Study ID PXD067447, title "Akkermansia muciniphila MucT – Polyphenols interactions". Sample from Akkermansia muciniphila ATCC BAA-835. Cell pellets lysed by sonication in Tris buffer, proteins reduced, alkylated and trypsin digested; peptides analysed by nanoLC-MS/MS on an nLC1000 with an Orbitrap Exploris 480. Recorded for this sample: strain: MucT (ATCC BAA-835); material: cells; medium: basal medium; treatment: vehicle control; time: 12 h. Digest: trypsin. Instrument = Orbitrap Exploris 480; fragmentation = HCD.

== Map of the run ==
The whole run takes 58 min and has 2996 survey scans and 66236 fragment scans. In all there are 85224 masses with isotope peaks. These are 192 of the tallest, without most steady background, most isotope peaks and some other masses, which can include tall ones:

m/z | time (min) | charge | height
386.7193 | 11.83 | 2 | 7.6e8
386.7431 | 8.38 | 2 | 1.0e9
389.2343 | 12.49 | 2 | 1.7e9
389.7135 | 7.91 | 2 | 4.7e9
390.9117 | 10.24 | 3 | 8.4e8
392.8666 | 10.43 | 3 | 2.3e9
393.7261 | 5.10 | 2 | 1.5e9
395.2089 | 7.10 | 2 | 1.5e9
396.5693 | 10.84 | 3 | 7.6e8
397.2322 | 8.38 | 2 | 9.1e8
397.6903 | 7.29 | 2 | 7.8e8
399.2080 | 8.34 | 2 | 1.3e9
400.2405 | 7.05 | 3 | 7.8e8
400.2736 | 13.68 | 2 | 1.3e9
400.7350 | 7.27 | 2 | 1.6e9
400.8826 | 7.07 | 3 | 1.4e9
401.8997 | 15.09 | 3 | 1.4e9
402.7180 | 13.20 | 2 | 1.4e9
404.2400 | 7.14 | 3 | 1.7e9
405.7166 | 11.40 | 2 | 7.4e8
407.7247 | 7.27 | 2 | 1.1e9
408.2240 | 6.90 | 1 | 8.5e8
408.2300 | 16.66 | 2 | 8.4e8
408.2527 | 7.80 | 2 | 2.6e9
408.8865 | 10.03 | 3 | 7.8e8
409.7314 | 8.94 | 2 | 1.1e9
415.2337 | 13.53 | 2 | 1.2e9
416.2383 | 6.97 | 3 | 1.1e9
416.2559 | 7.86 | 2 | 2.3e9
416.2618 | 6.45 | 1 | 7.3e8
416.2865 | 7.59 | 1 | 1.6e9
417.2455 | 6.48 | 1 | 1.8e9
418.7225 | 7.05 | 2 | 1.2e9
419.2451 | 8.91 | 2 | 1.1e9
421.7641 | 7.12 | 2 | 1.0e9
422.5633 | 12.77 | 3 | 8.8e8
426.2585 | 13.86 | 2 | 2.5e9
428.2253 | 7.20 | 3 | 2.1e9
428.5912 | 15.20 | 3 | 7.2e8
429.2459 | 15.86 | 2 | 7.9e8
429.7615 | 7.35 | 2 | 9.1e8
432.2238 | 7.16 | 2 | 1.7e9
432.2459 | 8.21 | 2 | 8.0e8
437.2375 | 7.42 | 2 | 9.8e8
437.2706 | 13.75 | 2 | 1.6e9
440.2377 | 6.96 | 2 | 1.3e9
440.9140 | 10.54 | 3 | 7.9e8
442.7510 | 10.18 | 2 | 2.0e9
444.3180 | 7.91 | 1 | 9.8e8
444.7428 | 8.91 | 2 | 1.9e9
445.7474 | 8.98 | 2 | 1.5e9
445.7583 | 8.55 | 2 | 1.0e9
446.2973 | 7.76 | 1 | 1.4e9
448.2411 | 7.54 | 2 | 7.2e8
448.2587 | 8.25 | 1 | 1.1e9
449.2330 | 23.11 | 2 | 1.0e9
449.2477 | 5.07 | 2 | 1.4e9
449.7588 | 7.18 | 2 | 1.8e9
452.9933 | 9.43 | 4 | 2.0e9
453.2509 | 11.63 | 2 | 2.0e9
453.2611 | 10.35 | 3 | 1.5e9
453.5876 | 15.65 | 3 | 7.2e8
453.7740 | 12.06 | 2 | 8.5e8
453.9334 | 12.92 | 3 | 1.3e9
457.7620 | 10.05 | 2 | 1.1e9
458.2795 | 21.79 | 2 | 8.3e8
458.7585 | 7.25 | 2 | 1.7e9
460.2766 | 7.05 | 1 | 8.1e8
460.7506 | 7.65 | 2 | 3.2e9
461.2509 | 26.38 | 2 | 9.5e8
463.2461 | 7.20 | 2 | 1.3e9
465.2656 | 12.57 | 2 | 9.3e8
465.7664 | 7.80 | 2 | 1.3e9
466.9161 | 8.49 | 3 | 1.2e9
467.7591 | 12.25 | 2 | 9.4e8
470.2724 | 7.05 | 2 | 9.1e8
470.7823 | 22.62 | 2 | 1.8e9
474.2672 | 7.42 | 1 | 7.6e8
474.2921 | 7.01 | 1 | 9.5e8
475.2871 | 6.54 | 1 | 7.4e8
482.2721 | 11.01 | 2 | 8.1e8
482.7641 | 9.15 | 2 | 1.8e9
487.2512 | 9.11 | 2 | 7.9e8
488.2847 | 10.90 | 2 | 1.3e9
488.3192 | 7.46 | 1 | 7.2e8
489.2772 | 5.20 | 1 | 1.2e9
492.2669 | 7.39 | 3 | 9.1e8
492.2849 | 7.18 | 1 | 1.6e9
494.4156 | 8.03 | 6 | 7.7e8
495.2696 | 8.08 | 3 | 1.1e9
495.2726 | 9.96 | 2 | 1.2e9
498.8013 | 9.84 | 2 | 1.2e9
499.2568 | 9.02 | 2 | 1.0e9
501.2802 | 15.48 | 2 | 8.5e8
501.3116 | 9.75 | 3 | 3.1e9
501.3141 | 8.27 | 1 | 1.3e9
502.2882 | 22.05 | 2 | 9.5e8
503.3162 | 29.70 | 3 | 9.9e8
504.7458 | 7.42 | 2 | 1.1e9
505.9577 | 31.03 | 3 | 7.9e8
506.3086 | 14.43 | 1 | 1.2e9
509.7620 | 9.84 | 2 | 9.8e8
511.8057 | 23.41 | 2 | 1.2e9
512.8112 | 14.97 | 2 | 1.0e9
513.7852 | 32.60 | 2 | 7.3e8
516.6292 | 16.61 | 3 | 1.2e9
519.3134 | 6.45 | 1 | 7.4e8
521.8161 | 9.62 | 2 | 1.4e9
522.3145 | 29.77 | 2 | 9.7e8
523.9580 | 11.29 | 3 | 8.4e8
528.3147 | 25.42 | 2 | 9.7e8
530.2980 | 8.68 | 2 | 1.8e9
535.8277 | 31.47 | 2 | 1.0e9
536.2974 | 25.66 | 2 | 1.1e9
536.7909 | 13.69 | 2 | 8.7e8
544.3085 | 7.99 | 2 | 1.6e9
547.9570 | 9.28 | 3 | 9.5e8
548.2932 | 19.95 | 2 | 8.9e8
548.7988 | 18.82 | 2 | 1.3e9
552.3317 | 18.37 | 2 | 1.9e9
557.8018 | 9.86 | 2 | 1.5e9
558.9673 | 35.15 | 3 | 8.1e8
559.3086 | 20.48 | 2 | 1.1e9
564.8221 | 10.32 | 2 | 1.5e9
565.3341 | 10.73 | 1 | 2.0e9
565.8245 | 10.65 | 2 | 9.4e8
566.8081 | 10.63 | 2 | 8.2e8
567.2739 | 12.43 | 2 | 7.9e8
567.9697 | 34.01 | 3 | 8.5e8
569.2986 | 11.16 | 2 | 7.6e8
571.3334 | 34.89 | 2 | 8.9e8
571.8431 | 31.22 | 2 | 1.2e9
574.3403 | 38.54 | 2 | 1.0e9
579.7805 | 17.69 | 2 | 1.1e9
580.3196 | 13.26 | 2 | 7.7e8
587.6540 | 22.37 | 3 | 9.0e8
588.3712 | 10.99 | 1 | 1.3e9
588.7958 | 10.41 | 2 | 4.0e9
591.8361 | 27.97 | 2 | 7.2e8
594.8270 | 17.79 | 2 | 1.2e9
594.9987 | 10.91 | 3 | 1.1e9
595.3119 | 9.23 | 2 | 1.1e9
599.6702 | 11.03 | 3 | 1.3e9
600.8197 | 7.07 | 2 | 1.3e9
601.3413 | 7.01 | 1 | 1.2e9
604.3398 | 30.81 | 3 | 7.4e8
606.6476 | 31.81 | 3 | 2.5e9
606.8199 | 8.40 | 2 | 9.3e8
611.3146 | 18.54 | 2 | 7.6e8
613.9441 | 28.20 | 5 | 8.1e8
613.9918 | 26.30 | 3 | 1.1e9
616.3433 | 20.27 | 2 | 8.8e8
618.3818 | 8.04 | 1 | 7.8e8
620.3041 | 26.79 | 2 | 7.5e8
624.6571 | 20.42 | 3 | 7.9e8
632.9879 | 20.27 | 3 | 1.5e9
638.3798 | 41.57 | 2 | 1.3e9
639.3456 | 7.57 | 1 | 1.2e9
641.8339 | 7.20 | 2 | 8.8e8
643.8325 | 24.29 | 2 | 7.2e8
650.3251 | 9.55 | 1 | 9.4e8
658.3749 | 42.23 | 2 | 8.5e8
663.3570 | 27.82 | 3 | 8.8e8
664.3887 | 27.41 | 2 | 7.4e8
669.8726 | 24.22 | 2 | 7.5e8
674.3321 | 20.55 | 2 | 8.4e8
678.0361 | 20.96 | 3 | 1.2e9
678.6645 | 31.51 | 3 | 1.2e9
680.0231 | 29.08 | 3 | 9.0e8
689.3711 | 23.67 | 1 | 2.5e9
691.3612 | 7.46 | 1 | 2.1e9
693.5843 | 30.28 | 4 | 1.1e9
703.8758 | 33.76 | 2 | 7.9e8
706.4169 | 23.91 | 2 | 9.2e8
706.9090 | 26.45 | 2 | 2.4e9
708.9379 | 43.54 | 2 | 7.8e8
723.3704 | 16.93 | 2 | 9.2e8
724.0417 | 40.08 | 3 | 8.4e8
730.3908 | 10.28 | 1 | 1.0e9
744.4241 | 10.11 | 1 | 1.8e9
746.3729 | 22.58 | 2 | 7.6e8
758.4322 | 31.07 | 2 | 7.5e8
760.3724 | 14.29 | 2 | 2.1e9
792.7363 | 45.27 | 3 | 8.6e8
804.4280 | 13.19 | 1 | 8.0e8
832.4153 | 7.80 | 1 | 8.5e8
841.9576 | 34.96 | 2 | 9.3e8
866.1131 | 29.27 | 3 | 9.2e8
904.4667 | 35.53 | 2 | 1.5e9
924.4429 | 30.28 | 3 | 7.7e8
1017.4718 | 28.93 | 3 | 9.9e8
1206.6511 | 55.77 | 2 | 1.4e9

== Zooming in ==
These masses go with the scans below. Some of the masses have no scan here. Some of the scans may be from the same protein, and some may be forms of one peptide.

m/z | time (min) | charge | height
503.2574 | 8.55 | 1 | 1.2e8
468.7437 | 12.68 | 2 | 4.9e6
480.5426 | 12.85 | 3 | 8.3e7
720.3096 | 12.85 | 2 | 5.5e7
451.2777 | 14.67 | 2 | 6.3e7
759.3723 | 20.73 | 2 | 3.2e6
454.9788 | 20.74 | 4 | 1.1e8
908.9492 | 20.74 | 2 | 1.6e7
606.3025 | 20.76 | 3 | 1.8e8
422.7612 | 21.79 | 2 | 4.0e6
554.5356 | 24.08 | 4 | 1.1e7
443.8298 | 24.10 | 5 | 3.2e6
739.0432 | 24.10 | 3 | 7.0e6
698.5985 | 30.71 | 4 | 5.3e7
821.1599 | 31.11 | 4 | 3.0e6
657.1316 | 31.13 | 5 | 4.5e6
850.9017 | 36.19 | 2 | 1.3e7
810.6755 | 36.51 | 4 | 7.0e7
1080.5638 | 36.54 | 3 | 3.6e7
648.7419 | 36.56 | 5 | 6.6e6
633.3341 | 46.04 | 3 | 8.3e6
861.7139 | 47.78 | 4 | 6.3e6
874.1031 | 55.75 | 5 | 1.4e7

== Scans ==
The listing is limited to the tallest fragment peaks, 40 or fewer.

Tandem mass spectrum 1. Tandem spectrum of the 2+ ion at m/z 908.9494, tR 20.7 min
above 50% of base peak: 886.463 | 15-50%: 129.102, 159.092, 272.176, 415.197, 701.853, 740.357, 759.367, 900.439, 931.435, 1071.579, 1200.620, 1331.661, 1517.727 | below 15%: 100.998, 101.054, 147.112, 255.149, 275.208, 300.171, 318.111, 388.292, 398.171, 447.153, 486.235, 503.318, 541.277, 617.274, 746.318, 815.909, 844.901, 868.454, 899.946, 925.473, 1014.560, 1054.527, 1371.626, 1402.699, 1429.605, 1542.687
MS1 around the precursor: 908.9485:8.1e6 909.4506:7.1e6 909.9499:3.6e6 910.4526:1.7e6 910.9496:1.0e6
Proposed peptide: WLDAMEGKPGNDDLKK
Match probability: 0.99
Other contenders: none close
Assigned peaks: 129.10 = y1-18; 147.11 = y1; 159.09 = imm. W; 272.18 = a2; 275.21 = y2; 300.17 = b2; 318.11 = int DAM; 388.29 = y3; 415.20 = b3; 447.15 = int DAME; 486.24 = b4; 503.32 = y4; 617.27 = b5; 701.85 = y13^2; 746.32 = b6; 759.37 = y14^2; 815.91 = y15^2; 868.45 = y8-18; 886.46 = y8; 899.95 = precursor-18^2; 900.44 = precursor-17^2; 931.44 = b8; 1014.56 = y9; 1071.58 = y10; 1200.62 = y11; 1331.66 = y12; 1402.70 = y13; 1429.61 = b13; 1517.73 = y14; 1542.69 = b14

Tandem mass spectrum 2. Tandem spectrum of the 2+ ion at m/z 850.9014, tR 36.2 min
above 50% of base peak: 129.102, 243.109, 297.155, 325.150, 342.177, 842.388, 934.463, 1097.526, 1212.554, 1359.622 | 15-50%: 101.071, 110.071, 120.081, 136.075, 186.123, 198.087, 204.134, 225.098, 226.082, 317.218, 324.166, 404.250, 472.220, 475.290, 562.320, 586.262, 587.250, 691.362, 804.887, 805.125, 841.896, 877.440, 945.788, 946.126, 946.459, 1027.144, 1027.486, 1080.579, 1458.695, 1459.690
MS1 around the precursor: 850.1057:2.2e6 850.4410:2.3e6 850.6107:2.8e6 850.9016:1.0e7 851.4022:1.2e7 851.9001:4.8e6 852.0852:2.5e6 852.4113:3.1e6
Proposed peptide: QNVFDYGWESASLGK
Match probability: 0.99
Other contenders: none close
Assigned peaks: 101.07 = a1; 120.08 = imm. F; 129.10 = y1-18; 136.08 = imm. Y; 186.12 = y2-18; 204.13 = y2; 225.10 = b2-18; 226.08 = b2-17; 243.11 = b2; 317.22 = y3; 324.17 = b3-18; 325.15 = b3-17; 342.18 = b3; 404.25 = y4; 472.22 = b4-17; 475.29 = y5; 562.32 = y6; 586.26 = b5-18; 587.25 = b5-17; 691.36 = y7; 841.90 = precursor-18^2; 842.39 = precursor-17^2; 877.44 = y8; 934.46 = y9; 1097.53 = y10; 1212.55 = y11; 1359.62 = y12; 1458.70 = y13; 1459.69 = y13 M+1

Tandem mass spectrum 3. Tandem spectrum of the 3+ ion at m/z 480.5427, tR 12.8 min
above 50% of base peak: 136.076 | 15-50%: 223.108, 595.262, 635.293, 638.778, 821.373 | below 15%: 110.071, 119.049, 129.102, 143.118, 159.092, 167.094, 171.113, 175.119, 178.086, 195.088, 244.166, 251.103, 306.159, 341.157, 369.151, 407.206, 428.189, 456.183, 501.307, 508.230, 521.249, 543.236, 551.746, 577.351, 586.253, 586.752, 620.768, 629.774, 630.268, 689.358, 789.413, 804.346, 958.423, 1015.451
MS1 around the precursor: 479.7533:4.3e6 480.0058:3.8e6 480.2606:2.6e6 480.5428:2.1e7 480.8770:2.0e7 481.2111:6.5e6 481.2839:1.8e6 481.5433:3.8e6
Proposed peptide: YSSSGHWNNTMR
Match probability: 0.99
Other contenders: none close
Assigned peaks: 110.07 = imm. H; 136.08 = imm. Y; 159.09 = imm. W; 167.09 = int GH-28; 175.12 = y1; 195.09 = int GH; 223.11 = a2; 251.10 = b2; 306.16 = y2; 369.15 = int SSGH; 407.21 = y3; 508.23 = y8^2; 521.25 = y4; 543.24 = y9-17^2; 551.75 = y9^2; 586.25 = y10-18^2; 586.75 = y10-17^2; 595.26 = y10^2; 629.77 = y11-18^2; 630.27 = y11-17^2; 635.29 = y5; 638.78 = y11^2; 804.35 = y6-17; 821.37 = y6; 958.42 = y7; 1015.45 = y8

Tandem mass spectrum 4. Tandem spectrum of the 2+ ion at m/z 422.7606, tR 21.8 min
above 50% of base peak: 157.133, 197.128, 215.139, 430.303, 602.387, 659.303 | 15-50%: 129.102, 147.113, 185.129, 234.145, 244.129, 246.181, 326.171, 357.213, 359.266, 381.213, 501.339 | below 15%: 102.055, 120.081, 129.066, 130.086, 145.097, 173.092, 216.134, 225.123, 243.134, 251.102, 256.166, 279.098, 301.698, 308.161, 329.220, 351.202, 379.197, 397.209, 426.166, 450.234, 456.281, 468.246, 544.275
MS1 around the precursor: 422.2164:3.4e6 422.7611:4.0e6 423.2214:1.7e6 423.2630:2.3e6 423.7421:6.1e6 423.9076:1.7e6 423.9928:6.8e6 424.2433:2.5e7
Proposed peptide: IETALLGK
Match probability: 0.60
Other contenders: EITQLLK (0.10)
Assigned peaks (best match): 102.06 = imm. E; 129.10 = y1-18; 130.09 = y1-17; 145.10 = int TA-28; 147.11 = y1; 157.13 = int AL-28; 173.09 = int TA; 185.13 = int AL; 215.14 = a2; 225.12 = b2-18; 243.13 = b2; 301.70 = y6^2; 326.17 = b3-18; 357.21 = y7-18^2; 397.21 = b4-18; 430.30 = y4; 501.34 = y5; 602.39 = y6

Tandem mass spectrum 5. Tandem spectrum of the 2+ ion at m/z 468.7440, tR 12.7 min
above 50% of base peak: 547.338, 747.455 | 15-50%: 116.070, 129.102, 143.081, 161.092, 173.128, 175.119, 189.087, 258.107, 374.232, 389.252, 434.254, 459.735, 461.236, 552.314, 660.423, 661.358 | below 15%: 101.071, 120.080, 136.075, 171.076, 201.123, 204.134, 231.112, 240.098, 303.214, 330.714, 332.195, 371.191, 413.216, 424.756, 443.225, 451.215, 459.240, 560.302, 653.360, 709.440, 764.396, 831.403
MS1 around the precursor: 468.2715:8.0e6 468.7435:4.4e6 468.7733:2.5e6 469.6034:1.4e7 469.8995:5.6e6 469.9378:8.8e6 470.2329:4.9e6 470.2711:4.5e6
Proposed peptide: QFTVEQGK
Match probability: 0.99
Other contenders: none close
Assigned peaks: 101.07 = a1; 120.08 = imm. F; 129.10 = y1-18; 204.13 = y2; 332.20 = y3; 443.23 = y4-18; 459.74 = precursor-18^2; 461.24 = y4; 560.30 = y5; 661.36 = y6
Probably mixed in: STSLLMKR (2+, m/z 468.27): 175.12 = y1; 189.09 = b2; 303.21 = y2; 434.25 = y3; 547.34 = y4; 660.42 = y5; 747.46 = y6

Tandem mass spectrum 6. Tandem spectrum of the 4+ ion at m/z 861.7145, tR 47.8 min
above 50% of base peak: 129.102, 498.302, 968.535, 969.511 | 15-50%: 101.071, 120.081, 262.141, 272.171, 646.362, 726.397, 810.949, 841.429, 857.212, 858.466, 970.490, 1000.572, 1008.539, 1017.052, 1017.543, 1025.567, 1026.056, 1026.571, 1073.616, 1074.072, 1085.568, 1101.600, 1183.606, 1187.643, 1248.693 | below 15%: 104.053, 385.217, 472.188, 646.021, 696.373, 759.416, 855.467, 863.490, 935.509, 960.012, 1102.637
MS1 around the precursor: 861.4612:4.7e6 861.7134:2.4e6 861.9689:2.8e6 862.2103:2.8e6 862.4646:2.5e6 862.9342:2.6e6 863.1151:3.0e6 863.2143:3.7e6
Proposed peptide: unassigned

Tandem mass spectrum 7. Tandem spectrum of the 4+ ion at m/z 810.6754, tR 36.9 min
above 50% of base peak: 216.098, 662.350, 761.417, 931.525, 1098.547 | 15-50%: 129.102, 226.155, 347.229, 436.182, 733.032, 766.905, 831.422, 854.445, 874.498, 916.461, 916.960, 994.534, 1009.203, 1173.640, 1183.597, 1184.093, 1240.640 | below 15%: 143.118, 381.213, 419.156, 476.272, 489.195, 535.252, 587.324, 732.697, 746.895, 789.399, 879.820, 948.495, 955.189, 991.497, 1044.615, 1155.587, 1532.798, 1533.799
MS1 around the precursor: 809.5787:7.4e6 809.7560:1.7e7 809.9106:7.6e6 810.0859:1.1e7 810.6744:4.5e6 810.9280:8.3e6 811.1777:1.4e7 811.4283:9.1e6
Proposed peptide: TNYGVPKPDKNKEHVPFDEIGIVWESIK
Match probability: 0.90
Other contenders: none close
Assigned peaks: 129.10 = y1-18; 216.10 = b2; 226.16 = int PK; 347.23 = y3; 381.21 = y6^2; 419.16 = b4-17; 436.18 = b4; 476.27 = y4; 489.20 = int PFDE; 535.25 = b5; 587.32 = y10^2; 662.35 = y5; 732.70 = b19^3; 733.03 = b19^3 M+1; 761.42 = y6; 766.91 = y13^2; 789.40 = b21^3; 854.45 = b15^2; 874.50 = y7; 931.53 = y8; 1044.62 = y9; 1098.55 = b19^2; 1173.64 = y10; 1183.60 = b21^2; 1184.09 = b21^2 M+1; 1240.64 = y21^2; 1532.80 = y13; 1533.80 = y13 M+1

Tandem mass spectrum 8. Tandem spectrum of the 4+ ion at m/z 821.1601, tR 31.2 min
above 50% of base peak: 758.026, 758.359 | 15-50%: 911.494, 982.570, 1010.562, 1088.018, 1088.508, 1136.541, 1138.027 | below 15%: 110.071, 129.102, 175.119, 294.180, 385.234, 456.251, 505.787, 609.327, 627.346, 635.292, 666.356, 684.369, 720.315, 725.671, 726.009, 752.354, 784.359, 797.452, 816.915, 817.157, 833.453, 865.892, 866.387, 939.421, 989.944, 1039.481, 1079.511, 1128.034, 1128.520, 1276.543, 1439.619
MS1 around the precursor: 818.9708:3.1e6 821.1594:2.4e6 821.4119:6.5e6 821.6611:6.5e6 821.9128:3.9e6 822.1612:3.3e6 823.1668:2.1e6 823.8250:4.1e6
Proposed peptide: ELREVGINVPPVTFYKYSSSGHWNNTMR
Match probability: 0.99
Other contenders: none close
Assigned peaks: 110.07 = imm. H; 175.12 = y1; 294.18 = int VPP; 456.25 = b8^2; 505.79 = b9^2; 609.33 = b5-18; 627.35 = b5; 635.29 = y5; 666.36 = b6-18; 684.37 = b6; 720.32 = y12^2; 725.67 = y18^3; 726.01 = y18^3 M+1; 758.03 = y19^3; 758.36 = y19^3 M+1; 784.36 = y13^2; 797.45 = b7; 865.89 = y14^2; 866.39 = y14^2 M+1; 911.49 = b8; 939.42 = y15^2; 982.57 = a9; 989.94 = y16^2; 1010.56 = b9; 1039.48 = y17^2; 1088.02 = y18^2; 1128.03 = y19-17^2; 1136.54 = y19^2; 1276.54 = y11; 1439.62 = y12

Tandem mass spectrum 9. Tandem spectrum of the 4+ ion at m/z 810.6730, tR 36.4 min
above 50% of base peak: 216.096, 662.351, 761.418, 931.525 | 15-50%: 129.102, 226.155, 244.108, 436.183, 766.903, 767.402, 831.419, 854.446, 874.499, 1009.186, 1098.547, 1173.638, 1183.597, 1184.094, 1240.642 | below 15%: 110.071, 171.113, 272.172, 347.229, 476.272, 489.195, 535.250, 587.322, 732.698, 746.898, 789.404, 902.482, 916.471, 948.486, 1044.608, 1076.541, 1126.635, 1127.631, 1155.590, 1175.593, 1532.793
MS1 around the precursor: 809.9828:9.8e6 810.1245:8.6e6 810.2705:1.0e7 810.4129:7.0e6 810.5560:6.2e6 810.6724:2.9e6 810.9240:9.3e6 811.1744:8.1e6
The same precursor as scan 7. Recurring here: scan 7's y7, y8, y9, y10, y10^2, y13, y13^2 and y21^2.
Proposed peptide: TNYGVPKPDKNKEHVPFDEIGIVWESIK
Match probability: 0.90
Other contenders: none close
Assigned peaks: 110.07 = imm. H; 129.10 = y1-18; 171.11 = int IG; 216.10 = b2; 226.16 = int PK; 347.23 = y3; 436.18 = b4; 476.27 = y4; 489.20 = int PFDE; 535.25 = b5; 587.32 = y10^2; 662.35 = y5; 732.70 = b19^3; 761.42 = y6; 766.90 = y13^2; 767.40 = y13^2 M+1; 789.40 = b21^3; 854.45 = b15^2; 874.50 = y7; 902.48 = y23^3; 931.53 = y8; 1044.61 = y9; 1098.55 = b19^2; 1173.64 = y10; 1183.60 = b21^2; 1184.09 = b21^2 M+1; 1240.64 = y21^2; 1532.79 = y13

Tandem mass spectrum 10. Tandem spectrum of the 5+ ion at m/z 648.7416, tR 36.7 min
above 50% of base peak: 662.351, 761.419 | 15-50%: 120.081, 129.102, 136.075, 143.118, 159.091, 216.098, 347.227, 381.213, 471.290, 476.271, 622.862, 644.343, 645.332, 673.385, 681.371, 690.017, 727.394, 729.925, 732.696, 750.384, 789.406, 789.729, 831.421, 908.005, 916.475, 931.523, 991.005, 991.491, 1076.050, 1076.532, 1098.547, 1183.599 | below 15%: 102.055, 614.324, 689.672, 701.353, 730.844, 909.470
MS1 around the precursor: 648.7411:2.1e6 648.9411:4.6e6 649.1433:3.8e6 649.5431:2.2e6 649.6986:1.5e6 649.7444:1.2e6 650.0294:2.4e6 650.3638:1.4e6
The same neutral mass as scan 7, in a different charge state and at about the same time. The peaks in common include that scan's b19^3, b21^2, y3, y4, y5, y6, y6^2 and y8.
Proposed peptide: TNYGVPKPDKNKEHVPFDEIGIVWESIK
Match probability: 0.90
Other contenders: none close
Assigned peaks: 102.06 = imm. E; 120.08 = imm. F; 129.10 = y1-18; 136.08 = imm. Y; 159.09 = imm. W; 216.10 = b2; 347.23 = y3; 381.21 = y6^2; 476.27 = y4; 644.34 = y5-18; 645.33 = precursor-17^5; 662.35 = y5; 732.70 = b19^3; 761.42 = y6; 931.52 = y8; 1098.55 = b19^2; 1183.60 = b21^2

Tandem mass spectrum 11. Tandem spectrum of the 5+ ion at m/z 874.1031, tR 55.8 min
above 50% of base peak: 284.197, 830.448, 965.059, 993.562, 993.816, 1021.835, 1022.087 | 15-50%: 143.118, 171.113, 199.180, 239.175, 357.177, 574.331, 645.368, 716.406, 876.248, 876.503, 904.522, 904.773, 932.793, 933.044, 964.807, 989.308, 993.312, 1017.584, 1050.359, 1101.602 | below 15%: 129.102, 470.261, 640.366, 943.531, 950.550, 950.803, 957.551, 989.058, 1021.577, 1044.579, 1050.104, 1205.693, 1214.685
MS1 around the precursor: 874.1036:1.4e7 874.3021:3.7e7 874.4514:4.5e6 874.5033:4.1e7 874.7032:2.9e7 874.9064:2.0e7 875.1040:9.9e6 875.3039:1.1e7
Proposed peptide: unknown

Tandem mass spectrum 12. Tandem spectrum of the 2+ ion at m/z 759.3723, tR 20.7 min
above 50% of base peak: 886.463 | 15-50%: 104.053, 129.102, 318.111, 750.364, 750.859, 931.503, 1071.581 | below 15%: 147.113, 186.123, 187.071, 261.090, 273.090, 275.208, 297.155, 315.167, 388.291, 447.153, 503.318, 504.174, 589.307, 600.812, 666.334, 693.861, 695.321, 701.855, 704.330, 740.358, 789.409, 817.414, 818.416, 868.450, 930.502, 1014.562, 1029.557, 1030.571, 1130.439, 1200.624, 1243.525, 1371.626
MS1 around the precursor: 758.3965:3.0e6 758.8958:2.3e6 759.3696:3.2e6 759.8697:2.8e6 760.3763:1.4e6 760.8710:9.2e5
Relative to scan 1, this peptide measures about 299.15 Da lighter. Recurring here: scan 1's y2, y3, y4, y8, y9, y10, y11 and y13^2. Moved by the same mass, divided by the ion's charge: that scan's b5 to 318.11 (b3 here), b6 to 447.15 (b4 here), b13 to 1130.44 (b11 here), b14 to 1243.53 (b12 here), y15^2 to 666.33 (y12^2 here).
Proposed peptide: DAMEGKPGNDDLKK
Match probability: 0.99
Other contenders: none close
Assigned peaks: 104.05 = imm. M; 129.10 = y1-18; 147.11 = y1; 186.12 = int GK; 187.07 = b2; 261.09 = int ME; 275.21 = y2; 297.16 = int EGK-18; 315.17 = int EGK; 318.11 = b3; 388.29 = y3; 447.15 = b4; 503.32 = y4; 504.17 = b5; 600.81 = y11^2; 666.33 = y12^2; 701.86 = y13^2; 750.36 = precursor-18^2; 750.86 = precursor-17^2; 789.41 = y7; 868.45 = y8-18; 886.46 = y8; 1014.56 = y9; 1071.58 = y10; 1130.44 = b11; 1200.62 = y11; 1243.53 = b12; 1371.63 = b13

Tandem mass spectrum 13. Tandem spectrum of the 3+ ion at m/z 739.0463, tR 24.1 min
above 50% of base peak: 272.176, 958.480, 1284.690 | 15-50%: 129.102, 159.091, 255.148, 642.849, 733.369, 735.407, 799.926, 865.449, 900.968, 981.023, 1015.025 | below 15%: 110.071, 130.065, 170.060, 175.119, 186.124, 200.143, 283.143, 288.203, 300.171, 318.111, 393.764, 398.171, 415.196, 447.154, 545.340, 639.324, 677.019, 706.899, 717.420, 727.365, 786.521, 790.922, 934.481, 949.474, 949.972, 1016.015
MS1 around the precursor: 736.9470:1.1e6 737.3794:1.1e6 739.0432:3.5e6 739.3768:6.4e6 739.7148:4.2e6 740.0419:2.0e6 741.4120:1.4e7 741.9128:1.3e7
Compared with scan 1, the neutral mass is about 398.23 Da heavier. The peaks in common include that scan's b2 and b3. Moved by the same mass, divided by the ion's charge: scan 1's y1 to 545.34 (y4 here), y3 to 786.52 (y6 here), y8 to 1284.69 (y11 here), y13^2 to 900.97 (y16^2 here), y14^2 to 958.48 (y17^2 here).
Proposed peptide: WLDAMEGKPGNDDLKKELR
Match probability: 0.99
Other contenders: none close
Assigned peaks: 159.09 = imm. W; 175.12 = y1; 186.12 = int GK; 272.18 = a2; 288.20 = y2; 300.17 = b2; 318.11 = int DAM; 393.76 = y6^2; 415.20 = b3; 447.15 = int DAME; 545.34 = y4; 639.32 = y17^3; 642.85 = y11^2; 677.02 = y18^3; 706.90 = y12^2; 733.37 = precursor-17^3; 735.41 = y13^2; 786.52 = y6; 790.92 = y14-18^2; 799.93 = y14^2; 865.45 = y15^2; 900.97 = y16^2; 949.47 = y17-18^2; 949.97 = y17-17^2; 958.48 = y17^2; 1015.03 = y18^2; 1284.69 = y11

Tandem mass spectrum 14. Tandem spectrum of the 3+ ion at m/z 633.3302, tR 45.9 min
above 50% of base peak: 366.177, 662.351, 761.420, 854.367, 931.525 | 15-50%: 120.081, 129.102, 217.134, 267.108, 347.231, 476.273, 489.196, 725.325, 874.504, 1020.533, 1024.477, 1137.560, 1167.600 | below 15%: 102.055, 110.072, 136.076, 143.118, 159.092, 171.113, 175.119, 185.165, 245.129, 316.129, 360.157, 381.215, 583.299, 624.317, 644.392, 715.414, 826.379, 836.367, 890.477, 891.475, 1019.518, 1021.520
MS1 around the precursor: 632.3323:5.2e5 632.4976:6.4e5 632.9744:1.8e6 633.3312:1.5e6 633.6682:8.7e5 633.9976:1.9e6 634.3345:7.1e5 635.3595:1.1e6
Compared with scan 9, this peptide measures about 1341.69 Da lighter. Recurring here: scan 9's y3, y4, y5, y6, y7 and y8.
Proposed peptide: EHVPFDEIGIVWESIK
Match probability: 0.99
Other contenders: none close
Assigned peaks: 102.06 = a1; 110.07 = imm. H; 120.08 = imm. F; 129.10 = y1-18; 143.12 = int IG-28; 159.09 = imm. W; 171.11 = int IG; 217.13 = int PF-28; 245.13 = int PF; 267.11 = b2; 316.13 = int WE; 347.23 = y3; 360.16 = int PFD; 366.18 = b3; 381.22 = y6^2; 476.27 = y4; 489.20 = int PFDE; 662.35 = y5; 725.33 = b6; 761.42 = y6; 826.38 = a7; 836.37 = b7-18; 854.37 = b7; 874.50 = y7; 931.53 = y8; 1024.48 = b9; 1137.56 = b10

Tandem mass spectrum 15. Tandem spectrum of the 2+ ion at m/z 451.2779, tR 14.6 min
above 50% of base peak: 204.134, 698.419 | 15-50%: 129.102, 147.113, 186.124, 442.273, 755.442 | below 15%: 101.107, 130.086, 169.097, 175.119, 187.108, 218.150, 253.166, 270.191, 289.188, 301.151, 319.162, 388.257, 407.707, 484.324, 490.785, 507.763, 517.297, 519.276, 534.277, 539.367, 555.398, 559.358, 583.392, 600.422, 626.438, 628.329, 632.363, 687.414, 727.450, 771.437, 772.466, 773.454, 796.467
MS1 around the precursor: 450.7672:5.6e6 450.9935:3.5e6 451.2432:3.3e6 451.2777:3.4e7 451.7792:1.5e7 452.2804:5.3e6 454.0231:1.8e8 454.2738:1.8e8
Proposed peptide: LRITVDGK
Match probability: 0.99
Other contenders: none close
Assigned peaks: 101.11 = imm. K; 129.10 = y1-18; 130.09 = y1-17; 147.11 = y1; 186.12 = y2-18; 187.11 = y2-17; 204.13 = y2; 253.17 = b2-17; 270.19 = b2; 301.15 = y3-18; 319.16 = y3; 442.27 = precursor-18^2; 484.32 = b4; 519.28 = y5; 555.40 = a5; 583.39 = b5; 632.36 = y6; 698.42 = b6; 727.45 = a7; 755.44 = b7; 771.44 = y7-17

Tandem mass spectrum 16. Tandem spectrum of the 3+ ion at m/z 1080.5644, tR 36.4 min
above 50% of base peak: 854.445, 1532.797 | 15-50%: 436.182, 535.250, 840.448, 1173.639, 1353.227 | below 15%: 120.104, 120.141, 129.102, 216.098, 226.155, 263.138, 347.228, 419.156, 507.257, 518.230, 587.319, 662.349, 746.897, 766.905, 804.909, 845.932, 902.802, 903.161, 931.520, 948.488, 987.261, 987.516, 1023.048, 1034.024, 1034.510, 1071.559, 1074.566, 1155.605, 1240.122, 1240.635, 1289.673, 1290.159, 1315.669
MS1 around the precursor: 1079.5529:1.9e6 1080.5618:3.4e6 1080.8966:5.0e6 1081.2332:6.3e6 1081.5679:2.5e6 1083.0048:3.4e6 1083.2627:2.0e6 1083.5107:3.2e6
The same neutral mass as scan 10, in a different charge state and at about the same time. Recurring here: that scan's b2, y3, y5 and y8.
Proposed peptide: TNYGVPKPDKNKEHVPFDEIGIVWESIK
Match probability: 0.90
Other contenders: none close
Assigned peaks: 129.10 = y1-18; 216.10 = b2; 226.16 = int PK; 347.23 = y3; 419.16 = b4-17; 436.18 = b4; 507.26 = a5; 518.23 = b5-17; 535.25 = b5; 587.32 = y10^2; 662.35 = y5; 766.91 = y13^2; 804.91 = b14^2; 845.93 = b15-17^2; 854.45 = b15^2; 931.52 = y8; 1034.02 = b18^2; 1074.57 = precursor-18^3; 1173.64 = y10; 1240.12 = b22^2; 1240.64 = y21^2; 1289.67 = b23^2; 1353.23 = y23^2; 1532.80 = y13

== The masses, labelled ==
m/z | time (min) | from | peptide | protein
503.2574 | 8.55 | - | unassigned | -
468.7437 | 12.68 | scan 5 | QFTVEQGK | PA14 domain-containing protein (B2URI6)
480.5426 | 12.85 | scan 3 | YSSSGHWNNTMR | PA14 domain-containing protein (B2URI6)
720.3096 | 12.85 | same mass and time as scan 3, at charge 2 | YSSSGHWNNTMR | PA14 domain-containing protein (B2URI6)
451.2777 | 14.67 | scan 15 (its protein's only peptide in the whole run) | LRITVDGK | Biotin/lipoyl attachment domain-containing protein (B2UM98) (rests on one peptide)
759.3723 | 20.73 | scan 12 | DAMEGKPGNDDLKK | PA14 domain-containing protein (B2URI6)
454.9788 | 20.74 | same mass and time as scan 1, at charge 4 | WLDAMEGKPGNDDLKK | PA14 domain-containing protein (B2URI6)
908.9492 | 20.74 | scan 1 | WLDAMEGKPGNDDLKK | PA14 domain-containing protein (B2URI6)
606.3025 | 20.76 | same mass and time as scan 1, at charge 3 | WLDAMEGKPGNDDLKK | PA14 domain-containing protein (B2URI6)
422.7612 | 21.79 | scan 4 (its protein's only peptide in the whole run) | IETALLGK (uncertain) | Novel toxin 16 domain-containing protein (A0AAX0WI84), if the peptide is right (rests on one peptide)
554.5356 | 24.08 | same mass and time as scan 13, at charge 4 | WLDAMEGKPGNDDLKKELR | PA14 domain-containing protein (B2URI6)
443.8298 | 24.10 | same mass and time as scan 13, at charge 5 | WLDAMEGKPGNDDLKKELR | PA14 domain-containing protein (B2URI6)
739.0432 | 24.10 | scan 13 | WLDAMEGKPGNDDLKKELR | PA14 domain-containing protein (B2URI6)
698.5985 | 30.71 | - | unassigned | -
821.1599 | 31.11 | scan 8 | ELREVGINVPPVTFYKYSSSGHWNNTMR | PA14 domain-containing protein (B2URI6)
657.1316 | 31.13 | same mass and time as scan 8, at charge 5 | ELREVGINVPPVTFYKYSSSGHWNNTMR | PA14 domain-containing protein (B2URI6)
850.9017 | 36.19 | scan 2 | QNVFDYGWESASLGK | PA14 domain-containing protein (B2URI6)
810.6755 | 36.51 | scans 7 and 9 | TNYGVPKPDKNKEHVPFDEIGIVWESIK | PA14 domain-containing protein (B2URI6)
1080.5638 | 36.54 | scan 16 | TNYGVPKPDKNKEHVPFDEIGIVWESIK | PA14 domain-containing protein (B2URI6)
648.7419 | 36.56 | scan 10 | TNYGVPKPDKNKEHVPFDEIGIVWESIK | PA14 domain-containing protein (B2URI6)
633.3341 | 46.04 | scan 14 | EHVPFDEIGIVWESIK | PA14 domain-containing protein (B2URI6)
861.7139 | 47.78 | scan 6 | unassigned | -
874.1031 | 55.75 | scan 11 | unassigned | -

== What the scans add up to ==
- Scans 1, 2, 3, 5, 7, 8, 9, 10, 12, 13, 14 and 16: 9 peptides of PA14 domain-containing protein (Amuc_1246, B2URI6). These scans cover residues 263-277, 285-328, 335-342 and 388-415 of its 415 residues.